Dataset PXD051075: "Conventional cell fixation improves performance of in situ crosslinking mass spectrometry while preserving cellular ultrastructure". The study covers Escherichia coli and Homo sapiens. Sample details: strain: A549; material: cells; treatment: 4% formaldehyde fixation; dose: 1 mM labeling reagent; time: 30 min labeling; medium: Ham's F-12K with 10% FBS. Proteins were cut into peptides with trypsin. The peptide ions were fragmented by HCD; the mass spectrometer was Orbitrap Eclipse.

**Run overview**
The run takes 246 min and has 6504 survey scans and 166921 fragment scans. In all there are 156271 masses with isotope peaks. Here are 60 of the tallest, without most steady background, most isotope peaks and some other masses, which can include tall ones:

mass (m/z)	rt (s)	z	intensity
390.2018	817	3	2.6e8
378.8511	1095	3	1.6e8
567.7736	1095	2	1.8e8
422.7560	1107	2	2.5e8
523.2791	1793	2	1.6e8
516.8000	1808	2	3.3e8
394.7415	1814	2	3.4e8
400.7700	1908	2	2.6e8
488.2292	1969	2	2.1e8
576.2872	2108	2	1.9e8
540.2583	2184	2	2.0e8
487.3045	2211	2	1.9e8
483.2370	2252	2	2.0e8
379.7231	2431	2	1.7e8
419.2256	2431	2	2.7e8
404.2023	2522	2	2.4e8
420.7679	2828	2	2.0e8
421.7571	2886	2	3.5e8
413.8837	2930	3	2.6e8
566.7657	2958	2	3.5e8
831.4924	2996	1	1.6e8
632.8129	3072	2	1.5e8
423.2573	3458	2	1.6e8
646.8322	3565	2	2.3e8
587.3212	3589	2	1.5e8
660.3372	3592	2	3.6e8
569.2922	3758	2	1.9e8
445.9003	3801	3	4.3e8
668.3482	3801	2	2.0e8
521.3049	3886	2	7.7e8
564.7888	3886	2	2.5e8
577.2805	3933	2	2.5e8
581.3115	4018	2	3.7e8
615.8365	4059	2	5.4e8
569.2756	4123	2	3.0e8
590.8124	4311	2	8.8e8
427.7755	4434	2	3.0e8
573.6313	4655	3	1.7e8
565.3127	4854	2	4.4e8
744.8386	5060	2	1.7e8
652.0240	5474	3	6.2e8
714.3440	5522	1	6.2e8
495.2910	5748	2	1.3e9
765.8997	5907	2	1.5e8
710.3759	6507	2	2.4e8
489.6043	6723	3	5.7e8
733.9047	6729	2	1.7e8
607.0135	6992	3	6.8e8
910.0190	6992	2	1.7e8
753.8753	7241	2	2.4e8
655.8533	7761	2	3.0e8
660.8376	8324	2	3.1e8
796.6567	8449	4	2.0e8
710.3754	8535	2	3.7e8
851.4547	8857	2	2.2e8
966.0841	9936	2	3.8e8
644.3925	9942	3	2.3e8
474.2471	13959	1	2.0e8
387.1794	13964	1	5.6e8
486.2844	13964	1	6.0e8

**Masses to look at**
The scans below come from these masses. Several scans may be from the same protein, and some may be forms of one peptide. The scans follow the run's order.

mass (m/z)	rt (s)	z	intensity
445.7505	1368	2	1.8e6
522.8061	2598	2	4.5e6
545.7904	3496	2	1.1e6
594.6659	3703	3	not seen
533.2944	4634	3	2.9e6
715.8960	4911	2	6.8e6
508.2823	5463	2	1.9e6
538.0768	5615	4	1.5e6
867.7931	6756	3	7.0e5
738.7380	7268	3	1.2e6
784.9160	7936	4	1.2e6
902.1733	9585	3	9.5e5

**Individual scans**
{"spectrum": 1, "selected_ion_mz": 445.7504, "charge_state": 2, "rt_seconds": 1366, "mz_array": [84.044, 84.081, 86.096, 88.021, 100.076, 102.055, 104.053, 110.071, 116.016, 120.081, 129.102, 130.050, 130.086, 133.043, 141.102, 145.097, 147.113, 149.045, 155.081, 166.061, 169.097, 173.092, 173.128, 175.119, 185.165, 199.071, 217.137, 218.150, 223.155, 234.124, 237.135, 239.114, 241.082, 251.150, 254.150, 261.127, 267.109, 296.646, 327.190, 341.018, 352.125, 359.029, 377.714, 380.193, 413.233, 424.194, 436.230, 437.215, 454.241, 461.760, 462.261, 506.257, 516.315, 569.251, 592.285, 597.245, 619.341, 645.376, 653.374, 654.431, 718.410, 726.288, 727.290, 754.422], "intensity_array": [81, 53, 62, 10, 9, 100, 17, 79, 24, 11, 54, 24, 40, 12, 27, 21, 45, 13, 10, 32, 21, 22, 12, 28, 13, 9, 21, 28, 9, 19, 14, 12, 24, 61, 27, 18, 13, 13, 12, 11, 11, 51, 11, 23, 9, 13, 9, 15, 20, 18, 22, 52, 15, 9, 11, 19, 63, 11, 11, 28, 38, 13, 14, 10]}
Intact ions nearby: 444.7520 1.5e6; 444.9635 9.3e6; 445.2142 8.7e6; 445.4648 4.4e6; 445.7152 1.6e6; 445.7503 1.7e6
Explained peaks:
- 175.119: y1+ +R
- 506.257: y4+ +TTE
- 619.341: y5+ +L
- 718.410: y6+ +V
- 173.092: b2+ +AT
- 155.081: b2-H2O+
- 254.150: b3-H2O+
- 145.097: a2+
- 84.044: imm. E-H2O
- 86.096: imm. L/I
- 102.055: imm. E
Possible identities:
- ATVLTTER | 95%
From: Pre-mRNA-processing factor 19 (PRPF19, Q9UMS4)
Likely interfering peptide: IHEGC(cam)EEPATHNALAK (4+), giving y1+ 147.113, y2+ 218.150, b2+ 251.150, b3+ 380.193, b4+ 437.215, y5+ 516.315, b5+ 597.245, y6+ 653.374, b6+ 726.288, y7+ 754.422

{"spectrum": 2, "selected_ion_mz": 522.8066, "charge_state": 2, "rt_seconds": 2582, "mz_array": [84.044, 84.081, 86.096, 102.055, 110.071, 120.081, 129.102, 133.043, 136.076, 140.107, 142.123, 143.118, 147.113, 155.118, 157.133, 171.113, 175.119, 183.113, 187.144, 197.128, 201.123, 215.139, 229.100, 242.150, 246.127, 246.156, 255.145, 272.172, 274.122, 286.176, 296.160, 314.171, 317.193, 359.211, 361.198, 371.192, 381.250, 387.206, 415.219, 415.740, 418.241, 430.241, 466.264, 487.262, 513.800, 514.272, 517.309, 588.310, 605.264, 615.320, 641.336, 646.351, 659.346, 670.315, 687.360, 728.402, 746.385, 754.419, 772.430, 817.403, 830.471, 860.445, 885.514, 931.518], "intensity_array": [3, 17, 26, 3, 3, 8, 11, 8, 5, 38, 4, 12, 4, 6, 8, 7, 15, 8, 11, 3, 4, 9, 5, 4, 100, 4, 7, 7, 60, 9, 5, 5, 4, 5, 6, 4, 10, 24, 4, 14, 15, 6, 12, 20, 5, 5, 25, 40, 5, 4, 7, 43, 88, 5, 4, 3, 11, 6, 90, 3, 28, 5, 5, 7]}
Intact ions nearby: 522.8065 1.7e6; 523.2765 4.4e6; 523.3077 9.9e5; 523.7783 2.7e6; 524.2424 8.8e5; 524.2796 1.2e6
Explained peaks:
- 175.119: y1+ +R
- 246.156: y2+ +A
- 317.193: y3+ +A
- 418.241: y4+ +T
- 517.309: y5+ +V
- 646.351: y6+ +E
- 830.471: y7+ +K(prop)
- 415.740: y7++
- 931.518: y8+ +T
- 466.264: y8++
- 215.139: b2+ +LT
- 197.128: b2-H2O+
- 381.250: b3-H2O+
- 187.144: a2+
- 513.800: p-H2O++
- 415.219: int TK(prop)E
- 84.044: imm. E-H2O
- 86.096: imm. L/I
- 102.055: imm. E
Possible identities:
- LTK(prop)EVTAAR | 90%
From: Pre-mRNA-processing factor 19 (PRPF19, Q9UMS4)

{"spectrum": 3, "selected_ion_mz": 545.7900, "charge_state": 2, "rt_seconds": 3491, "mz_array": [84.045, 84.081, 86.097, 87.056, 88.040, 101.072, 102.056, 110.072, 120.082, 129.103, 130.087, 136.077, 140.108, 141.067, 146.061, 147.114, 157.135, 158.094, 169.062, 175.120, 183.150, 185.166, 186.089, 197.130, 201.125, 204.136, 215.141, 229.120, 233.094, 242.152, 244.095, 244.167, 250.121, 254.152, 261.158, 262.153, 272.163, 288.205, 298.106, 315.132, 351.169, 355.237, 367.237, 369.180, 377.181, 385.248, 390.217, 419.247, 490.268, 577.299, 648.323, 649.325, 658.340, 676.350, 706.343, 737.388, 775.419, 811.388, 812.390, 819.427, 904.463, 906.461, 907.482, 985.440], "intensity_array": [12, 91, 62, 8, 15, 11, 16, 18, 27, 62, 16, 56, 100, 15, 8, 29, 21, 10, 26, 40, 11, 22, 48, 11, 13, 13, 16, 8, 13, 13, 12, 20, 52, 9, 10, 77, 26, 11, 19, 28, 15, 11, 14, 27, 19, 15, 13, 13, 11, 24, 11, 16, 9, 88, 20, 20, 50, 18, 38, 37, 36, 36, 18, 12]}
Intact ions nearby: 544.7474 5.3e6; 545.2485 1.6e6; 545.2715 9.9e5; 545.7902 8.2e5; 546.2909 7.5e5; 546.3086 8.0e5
Explained peaks:
- 175.120: y1+ +R
- 262.153: y2+ +S
- 490.268: y4+ +EV
- 706.343: y6+ +SE
- 819.427: y7+ +I
- 272.163: b2+ +SK(prop)
- 385.248: b3+ +I
- 158.094: y1-NH3+
- 254.152: b2-H2O+
- 367.237: b3-H2O+
- 244.167: a2+
- 84.045: imm. E-H2O
- 86.097: imm. L/I
- 102.056: imm. E
Possible identities:
- SK(prop)ISEEVSR | 75%
- none of these | 25%
From: Centromere-associated protein E (CENPE, Q02224), if the peptide is right

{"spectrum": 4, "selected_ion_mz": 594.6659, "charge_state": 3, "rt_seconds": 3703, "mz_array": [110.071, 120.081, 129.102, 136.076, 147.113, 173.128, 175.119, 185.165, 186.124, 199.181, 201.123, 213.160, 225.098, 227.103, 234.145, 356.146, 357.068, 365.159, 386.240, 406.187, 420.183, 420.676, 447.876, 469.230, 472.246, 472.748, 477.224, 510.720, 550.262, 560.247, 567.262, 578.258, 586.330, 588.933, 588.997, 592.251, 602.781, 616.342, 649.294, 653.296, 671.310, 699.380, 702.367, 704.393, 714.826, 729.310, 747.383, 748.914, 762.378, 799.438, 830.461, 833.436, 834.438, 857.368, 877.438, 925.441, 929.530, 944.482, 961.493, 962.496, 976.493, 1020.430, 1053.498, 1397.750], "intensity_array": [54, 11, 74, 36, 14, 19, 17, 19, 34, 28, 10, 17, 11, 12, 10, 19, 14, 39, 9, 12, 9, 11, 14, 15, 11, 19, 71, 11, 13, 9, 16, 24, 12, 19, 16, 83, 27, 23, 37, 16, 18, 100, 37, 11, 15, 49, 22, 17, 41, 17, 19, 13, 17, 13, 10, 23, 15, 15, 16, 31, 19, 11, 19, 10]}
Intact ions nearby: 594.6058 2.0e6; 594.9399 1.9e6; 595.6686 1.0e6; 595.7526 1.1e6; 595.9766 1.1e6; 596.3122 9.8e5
Explained peaks:
- 147.113: y1+ +K
- 234.145: y2+ +S
- 702.367: y6+
- 830.461: y7+ +K
- 929.530: y8+ +V
- 586.330: y10++ +EL
- 1397.750: y12+ +PE
- 699.380: y12++
- 748.914: y13++ +V
- 799.438: y14++ +T
- 129.102: y1-H2O+
- 588.997: p-NH3+++
Possible identities:
- K(prop)TVPEELVKPEELSK | 90%
From: Pre-mRNA-processing factor 19 (PRPF19, Q9UMS4)

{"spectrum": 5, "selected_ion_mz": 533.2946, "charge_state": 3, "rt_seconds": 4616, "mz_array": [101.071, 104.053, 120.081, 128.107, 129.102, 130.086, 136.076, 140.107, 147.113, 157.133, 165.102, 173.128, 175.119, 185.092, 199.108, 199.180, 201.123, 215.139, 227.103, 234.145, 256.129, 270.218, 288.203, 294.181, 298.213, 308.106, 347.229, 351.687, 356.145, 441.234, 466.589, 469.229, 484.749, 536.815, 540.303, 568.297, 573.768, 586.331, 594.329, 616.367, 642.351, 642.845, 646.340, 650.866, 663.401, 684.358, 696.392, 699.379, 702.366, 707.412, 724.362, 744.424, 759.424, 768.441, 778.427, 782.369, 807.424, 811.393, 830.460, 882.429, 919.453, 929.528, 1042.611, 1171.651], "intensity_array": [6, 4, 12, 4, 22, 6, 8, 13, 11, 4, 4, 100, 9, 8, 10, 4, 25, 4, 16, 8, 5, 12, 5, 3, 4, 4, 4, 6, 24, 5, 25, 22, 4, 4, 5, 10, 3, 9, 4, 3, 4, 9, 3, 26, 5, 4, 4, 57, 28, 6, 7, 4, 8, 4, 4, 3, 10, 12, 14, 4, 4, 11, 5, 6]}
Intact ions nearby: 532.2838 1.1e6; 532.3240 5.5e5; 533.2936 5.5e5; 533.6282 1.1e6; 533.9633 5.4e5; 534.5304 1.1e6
Against scan 4, the neutral mass is about 184.11 Da lighter. Shared peaks include scan 4's y1+, y2+, y6+, y7+, y8+, y10++ and y12++.
Explained peaks:
- 147.113: y1+ +K
- 234.145: y2+ +S
- 347.229: y3+ +L
- 702.366: y6+ +PEE
- 351.687: y6++
- 830.460: y7+ +K
- 929.528: y8+ +V
- 1042.611: y9+ +L
- 1171.651: y10+ +E
- 586.331: y10++
- 699.379: y12++ +PE
- 466.589: y12+++
- 201.123: b2+ +TV
- 129.102: y1-H2O+
- 130.086: y1-NH3+
- 684.358: y6-H2O+
- 173.128: a2+
- 199.108: int PE-CO
- 227.103: int PE
- 356.145: int PEE
- 469.229: int PEEL
- 568.297: int PEELV
- 696.392: int PEELVK
Possible identities:
- TVPEELVKPEELSK | 99%
From: Pre-mRNA-processing factor 19 (PRPF19, Q9UMS4)

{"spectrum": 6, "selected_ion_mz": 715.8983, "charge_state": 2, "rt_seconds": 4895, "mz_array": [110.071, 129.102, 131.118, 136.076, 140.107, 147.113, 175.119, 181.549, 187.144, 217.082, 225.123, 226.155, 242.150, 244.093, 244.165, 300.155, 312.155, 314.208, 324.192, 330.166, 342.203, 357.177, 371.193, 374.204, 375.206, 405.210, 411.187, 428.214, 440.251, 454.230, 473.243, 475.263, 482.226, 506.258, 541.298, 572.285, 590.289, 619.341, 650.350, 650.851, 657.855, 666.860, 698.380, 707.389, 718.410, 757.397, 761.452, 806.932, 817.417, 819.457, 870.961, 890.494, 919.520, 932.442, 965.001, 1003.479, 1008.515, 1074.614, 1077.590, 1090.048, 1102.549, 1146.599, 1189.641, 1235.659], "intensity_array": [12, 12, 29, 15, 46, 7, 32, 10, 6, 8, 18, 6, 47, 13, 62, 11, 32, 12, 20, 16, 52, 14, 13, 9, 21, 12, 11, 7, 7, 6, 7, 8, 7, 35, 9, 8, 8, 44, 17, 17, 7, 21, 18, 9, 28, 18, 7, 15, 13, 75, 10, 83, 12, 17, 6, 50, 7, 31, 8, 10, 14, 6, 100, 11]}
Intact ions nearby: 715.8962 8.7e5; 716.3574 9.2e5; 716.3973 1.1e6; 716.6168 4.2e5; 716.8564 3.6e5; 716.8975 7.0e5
Relative to scan 1, this peptide measures about 540.30 Da heavier. Recurring here: that scan's y1+, y4+, y5+ and y6+.
Explained peaks:
- 175.119: y1+ +R
- 405.210: y3+ +TE
- 506.258: y4+ +T
- 619.341: y5+ +L
- 718.410: y6+ +V
- 819.457: y7+ +T
- 890.494: y8+ +A
- 1074.614: y9+ +K(prop)
- 1189.641: y10+ +D
- 242.150: b2+ +LQ
- 357.177: b3+ +D
- 541.298: b4+ +K(prop)
- 650.350: y11-H2O++
- 225.123: b2-NH3+
- 707.389: p-NH3++
- 244.093: int QD
- 300.155: int DK(prop)
- 314.208: int TVL
- 371.193: int DK(prop)A
- 428.214: int QDK(prop)
- 650.851: y11-H2O++ isotope
Possible identities:
- LQDK(prop)ATVLTTER | 90%
From: Pre-mRNA-processing factor 19 (PRPF19, Q9UMS4)

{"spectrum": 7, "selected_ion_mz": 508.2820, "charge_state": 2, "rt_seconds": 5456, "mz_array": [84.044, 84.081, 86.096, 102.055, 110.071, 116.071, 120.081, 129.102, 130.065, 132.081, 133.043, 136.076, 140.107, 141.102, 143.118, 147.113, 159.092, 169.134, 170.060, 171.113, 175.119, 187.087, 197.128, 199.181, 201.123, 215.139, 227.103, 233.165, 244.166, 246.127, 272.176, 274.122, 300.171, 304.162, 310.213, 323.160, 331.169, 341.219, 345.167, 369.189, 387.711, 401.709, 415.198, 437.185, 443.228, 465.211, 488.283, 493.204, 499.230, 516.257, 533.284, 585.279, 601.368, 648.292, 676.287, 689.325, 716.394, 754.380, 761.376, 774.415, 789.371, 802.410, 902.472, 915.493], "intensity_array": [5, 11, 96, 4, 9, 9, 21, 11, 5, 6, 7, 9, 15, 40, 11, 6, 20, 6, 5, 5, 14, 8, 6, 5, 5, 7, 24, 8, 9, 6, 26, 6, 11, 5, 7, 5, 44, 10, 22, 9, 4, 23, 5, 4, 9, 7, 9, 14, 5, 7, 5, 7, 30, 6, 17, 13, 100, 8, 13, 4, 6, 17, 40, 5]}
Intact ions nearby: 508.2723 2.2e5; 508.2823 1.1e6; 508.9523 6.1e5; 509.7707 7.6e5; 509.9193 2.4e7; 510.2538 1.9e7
Explained peaks:
- 175.119: y1+ +R
- 304.162: y2+ +E
- 488.283: y3+ +K(prop)
- 601.368: y4+ +L
- 716.394: y5+ +D
- 902.472: y6+ +W
- 300.171: b2+ +IW
- 415.198: b3+ +D
- 443.228: y6-NH3++
- 272.176: a2+
- 84.044: imm. E-H2O
- 86.096: imm. L/I
- 102.055: imm. E
- 159.092: imm. W
Possible identities:
- IWDLK(prop)ER | 90%
From: Pre-mRNA-processing factor 19 (PRPF19, Q9UMS4)

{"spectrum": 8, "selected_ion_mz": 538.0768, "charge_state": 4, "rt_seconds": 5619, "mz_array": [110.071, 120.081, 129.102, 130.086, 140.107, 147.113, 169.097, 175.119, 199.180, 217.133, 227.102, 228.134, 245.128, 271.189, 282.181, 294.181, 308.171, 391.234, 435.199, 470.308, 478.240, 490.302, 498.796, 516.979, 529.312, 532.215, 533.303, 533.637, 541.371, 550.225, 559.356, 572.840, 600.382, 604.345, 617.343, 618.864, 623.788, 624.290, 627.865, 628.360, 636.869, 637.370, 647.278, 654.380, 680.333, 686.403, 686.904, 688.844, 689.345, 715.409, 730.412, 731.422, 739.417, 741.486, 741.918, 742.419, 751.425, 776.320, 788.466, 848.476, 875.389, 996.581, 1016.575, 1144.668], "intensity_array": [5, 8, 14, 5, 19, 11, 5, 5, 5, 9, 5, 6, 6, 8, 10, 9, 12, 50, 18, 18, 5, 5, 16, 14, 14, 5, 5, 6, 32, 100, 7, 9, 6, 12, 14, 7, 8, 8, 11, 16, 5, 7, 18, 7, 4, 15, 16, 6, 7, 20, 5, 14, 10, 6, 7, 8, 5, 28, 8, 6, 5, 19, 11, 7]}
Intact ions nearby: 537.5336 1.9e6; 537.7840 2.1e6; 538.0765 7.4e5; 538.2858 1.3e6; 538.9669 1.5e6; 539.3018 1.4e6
Explained peaks:
- 147.113: y1+ +K
- 541.371: y5+
- 271.189: y5++
- 741.486: y7+ +SI
- 308.171: b3+ +VAH
- 618.864: b11++
- 654.380: b12++ +A
- 129.102: y1-H2O+
- 130.086: y1-NH3+
- 739.417: b14-H2O++
- 110.071: imm. H
Possible identities:
- VAHPIRPK(prop)PPSATSIPAILK | 30%
- none of these | 70%
From: Pre-mRNA-processing factor 19 (PRPF19, Q9UMS4), if the peptide is right

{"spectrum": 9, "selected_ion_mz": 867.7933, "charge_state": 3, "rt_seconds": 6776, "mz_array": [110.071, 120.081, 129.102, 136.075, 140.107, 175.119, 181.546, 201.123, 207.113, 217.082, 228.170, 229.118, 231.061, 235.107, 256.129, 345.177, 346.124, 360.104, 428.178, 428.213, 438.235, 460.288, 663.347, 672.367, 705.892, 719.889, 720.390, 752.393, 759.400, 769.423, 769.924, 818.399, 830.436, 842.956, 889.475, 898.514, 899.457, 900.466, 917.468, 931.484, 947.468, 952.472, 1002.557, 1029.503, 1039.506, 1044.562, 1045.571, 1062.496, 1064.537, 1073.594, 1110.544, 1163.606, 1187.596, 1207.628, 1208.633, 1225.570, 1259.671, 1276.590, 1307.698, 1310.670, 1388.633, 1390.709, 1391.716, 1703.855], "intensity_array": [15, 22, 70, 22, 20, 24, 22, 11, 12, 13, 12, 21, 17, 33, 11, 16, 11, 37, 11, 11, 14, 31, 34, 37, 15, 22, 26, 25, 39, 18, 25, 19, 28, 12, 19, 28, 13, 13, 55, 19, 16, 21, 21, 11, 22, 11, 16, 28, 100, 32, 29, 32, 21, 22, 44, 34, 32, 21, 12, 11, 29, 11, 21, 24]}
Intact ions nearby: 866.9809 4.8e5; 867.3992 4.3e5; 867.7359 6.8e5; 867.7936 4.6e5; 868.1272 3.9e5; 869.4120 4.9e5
Explained peaks:
- 175.119: y1+ +R
- 460.288: y4+ +ATI
- 672.367: y6+ +PD
- 759.400: y7+ +S
- 830.436: y8+ +A
- 917.468: y9+ +S
- 1064.537: y10+ +F
- 1163.606: y11+ +V
- 1391.716: y13+ +DL
- 1703.855: y16+ +PSQ
- 1187.596: y22++
- 228.170: b2+ +KV
- 898.514: b8+
- 663.347: b12++
- 719.889: b13++ +L
- 769.423: b14++ +V
- 842.956: b15++ +F
- 899.457: y9-H2O+
- 1259.671: y12-NH3+
- 201.123: int VT
- 207.113: int FS-CO
- 229.118: int DL
- 235.107: int FS
- 256.129: int ASP
- 428.178: int PSQD
- 110.071: imm. H
- 120.081: imm. F
- 720.390: b13++ isotope
- 769.924: b14++ isotope
- 900.466: y9-H2O+ isotope
Possible identities:
- KVTSVVFHPSQDLVFSASPDATIR | 99%
From: Pre-mRNA-processing factor 19 (PRPF19, Q9UMS4)

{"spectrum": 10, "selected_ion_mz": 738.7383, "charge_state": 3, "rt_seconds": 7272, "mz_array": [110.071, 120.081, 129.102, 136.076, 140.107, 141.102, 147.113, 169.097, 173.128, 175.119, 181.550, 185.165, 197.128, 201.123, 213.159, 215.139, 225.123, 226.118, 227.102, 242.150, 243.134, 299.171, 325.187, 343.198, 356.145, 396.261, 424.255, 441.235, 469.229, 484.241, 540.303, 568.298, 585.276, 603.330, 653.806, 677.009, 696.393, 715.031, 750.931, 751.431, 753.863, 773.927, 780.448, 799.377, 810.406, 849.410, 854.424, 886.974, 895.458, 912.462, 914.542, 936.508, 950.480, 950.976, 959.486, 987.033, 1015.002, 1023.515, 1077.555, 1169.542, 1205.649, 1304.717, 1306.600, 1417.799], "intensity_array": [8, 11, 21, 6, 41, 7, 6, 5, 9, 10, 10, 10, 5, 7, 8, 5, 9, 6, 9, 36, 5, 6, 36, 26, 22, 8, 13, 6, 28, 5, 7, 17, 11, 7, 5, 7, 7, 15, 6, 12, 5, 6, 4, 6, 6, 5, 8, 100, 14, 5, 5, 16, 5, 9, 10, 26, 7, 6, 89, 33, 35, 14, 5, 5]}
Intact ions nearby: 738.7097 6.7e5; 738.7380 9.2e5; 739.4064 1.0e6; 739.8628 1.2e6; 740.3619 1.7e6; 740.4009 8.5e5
Explained peaks:
- 175.119: y1+ +R
- 1077.555: y8+
- 1205.649: y9+ +K
- 603.330: y9++
- 1304.717: y10+ +V
- 1417.799: y11+ +L
- 773.927: y12++ +E
- 886.974: y14++ +PE
- 936.508: y15++ +V
- 987.033: y16++ +T
- 242.150: b2+ +GK(prop)
- 343.198: b3+ +T
- 225.123: b2-NH3+
- 325.187: b3-H2O+
- 424.255: b4-H2O+
- 173.128: int TV-CO
- 185.165: int LV-CO
- 197.128: int VP
- 201.123: int TV
- 213.159: int LV
- 215.139: int EL-CO
- 227.102: int PE
- 243.134: int EL
- 356.145: int PEE
- 469.229: int PEEL
- 484.241: int KPEE
- 568.298: int PEELV
- 696.393: int PEELVK
- 136.076: imm. Y
Possible identities:
- GK(prop)TVPEELVKPEELSK(prop)YR | 90%
From: Pre-mRNA-processing factor 19 (PRPF19, Q9UMS4)

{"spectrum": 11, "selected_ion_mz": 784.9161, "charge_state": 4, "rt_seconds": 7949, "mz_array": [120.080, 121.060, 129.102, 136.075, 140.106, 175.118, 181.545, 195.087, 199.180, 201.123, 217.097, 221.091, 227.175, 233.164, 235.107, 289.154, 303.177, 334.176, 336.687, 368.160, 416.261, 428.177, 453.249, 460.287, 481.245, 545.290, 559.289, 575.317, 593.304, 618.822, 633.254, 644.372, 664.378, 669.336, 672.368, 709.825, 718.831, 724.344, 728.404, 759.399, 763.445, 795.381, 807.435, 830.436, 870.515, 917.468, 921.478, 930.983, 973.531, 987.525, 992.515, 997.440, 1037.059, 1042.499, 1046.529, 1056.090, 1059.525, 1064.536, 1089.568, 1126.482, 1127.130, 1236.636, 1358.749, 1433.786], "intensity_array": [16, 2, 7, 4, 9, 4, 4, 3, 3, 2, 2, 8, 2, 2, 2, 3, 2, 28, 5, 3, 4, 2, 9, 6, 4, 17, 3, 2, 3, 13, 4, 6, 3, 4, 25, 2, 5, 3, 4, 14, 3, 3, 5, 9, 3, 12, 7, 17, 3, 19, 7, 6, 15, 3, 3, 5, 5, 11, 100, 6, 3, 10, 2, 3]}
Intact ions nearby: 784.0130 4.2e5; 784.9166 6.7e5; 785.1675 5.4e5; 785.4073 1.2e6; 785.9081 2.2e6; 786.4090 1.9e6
Relative to scan 9, the neutral mass is about 535.28 Da heavier. Recurring here: that scan's y1+, y4+, y6+, y7+, y8+, y9+ and y10+. Shifted by that mass, divided by the ion's charge: scan 9's b2+ to 763.445 (b6+ here), b8+ to 1433.786 (b12+ here), b12++ to 930.983 (b16++ here), b13++ to 987.525 (b17++ here), b14++ to 1037.059 (b18++ here).
Explained peaks:
- 175.118: y1+ +R
- 460.287: y4+ +ATI
- 575.317: y5+ +D
- 672.368: y6+ +P
- 336.687: y6++
- 759.399: y7+ +S
- 830.436: y8+ +A
- 917.468: y9+ +S
- 1064.536: y10+ +F
- 195.087: b2+ +GH
- 664.378: b5+ +TK(prop)K(prop)
- 763.445: b6+ +V
- 1433.786: b12+
- 930.983: b16++
- 987.525: b17++ +L
- 1037.059: b18++ +V
- 1046.529: y10-H2O+
- 334.176: int VFS
- 428.177: int PSQD
- 120.080: imm. F
Possible identities:
- GHTK(prop)K(prop)VTSVVFHPSQDLVFSASPDATIR | 85%
- none of these | 15%
From: Pre-mRNA-processing factor 19 (PRPF19, Q9UMS4)

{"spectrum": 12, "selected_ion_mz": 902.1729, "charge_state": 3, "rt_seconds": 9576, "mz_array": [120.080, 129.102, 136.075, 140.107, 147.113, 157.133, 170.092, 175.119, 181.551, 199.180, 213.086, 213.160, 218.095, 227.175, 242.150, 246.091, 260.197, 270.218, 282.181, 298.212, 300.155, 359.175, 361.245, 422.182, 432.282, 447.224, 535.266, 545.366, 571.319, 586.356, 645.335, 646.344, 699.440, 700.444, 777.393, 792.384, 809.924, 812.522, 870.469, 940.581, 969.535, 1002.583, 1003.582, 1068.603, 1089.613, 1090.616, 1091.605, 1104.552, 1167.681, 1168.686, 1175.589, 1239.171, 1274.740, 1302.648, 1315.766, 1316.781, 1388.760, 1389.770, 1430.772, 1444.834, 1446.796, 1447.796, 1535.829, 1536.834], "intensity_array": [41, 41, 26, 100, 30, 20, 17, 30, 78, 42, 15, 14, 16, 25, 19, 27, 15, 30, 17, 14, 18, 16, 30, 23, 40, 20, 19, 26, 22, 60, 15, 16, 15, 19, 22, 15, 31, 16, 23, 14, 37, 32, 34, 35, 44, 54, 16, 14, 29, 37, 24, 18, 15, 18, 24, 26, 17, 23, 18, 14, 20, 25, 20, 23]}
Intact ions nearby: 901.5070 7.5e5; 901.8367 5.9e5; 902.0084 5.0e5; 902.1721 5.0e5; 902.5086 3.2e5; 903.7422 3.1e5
Explained peaks:
- 147.113: y1+ +K
- 260.197: y2+ +L
- 361.245: y3+ +T
- 432.282: y4+ +A
- 545.366: y5+ +L
- 1002.583: y9+
- 1089.613: y10+ +S
- 1388.760: y12+ +DK(prop)
- 1535.829: y13+ +F
- 227.175: b2+ +IL
- 870.469: b9+
- 969.535: b10+ +V
- 1068.603: b11+ +V
- 1167.681: b12+ +V
- 129.102: y1-H2O+
- 199.180: a2+
- 298.212: int VVV
- 447.224: int FDK(prop)
- 120.080: imm. F
- 1003.582: y9+ isotope
- 1090.616: y10+ isotope
- 1168.686: b12+ isotope
- 1389.770: y12+ isotope
- 1536.834: y13+ isotope
Possible identities:
- ILTGGADKNVVVFDK(prop)SSEQILATLK with an M+2 precursor | 90%
From: Pre-mRNA-processing factor 19 (PRPF19, Q9UMS4)

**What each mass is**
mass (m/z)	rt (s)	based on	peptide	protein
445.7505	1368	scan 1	ATVLTTER	PRPF19
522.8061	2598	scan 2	LTK(prop)EVTAAR	PRPF19
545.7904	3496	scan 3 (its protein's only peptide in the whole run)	SK(prop)ISEEVSR (uncertain)	CENPE, if the peptide is right (rests on one peptide)
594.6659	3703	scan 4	K(prop)TVPEELVKPEELSK	PRPF19
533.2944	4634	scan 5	TVPEELVKPEELSK	PRPF19
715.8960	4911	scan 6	LQDK(prop)ATVLTTER	PRPF19
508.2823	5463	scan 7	IWDLK(prop)ER	PRPF19
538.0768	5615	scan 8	VAHPIRPK(prop)PPSATSIPAILK (only a guess)	PRPF19, if the peptide is right
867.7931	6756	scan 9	KVTSVVFHPSQDLVFSASPDATIR	PRPF19
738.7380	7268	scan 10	GK(prop)TVPEELVKPEELSK(prop)YR	PRPF19
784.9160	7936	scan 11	GHTK(prop)K(prop)VTSVVFHPSQDLVFSASPDATIR	PRPF19
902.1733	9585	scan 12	ILTGGADKNVVVFDK(prop)SSEQILATLK with an M+2 precursor	PRPF19

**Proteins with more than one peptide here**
- Scans 1, 2, 4, 5, 6, 7, 9, 10, 11 and 12: 10 peptides of Pre-mRNA-processing factor 19 (PRPF19, Q9UMS4). These scans cover residues 120-128, 176-187, 191-208, 237-289 and 376-382 of its 504 residues. Scan 8 may belong here too.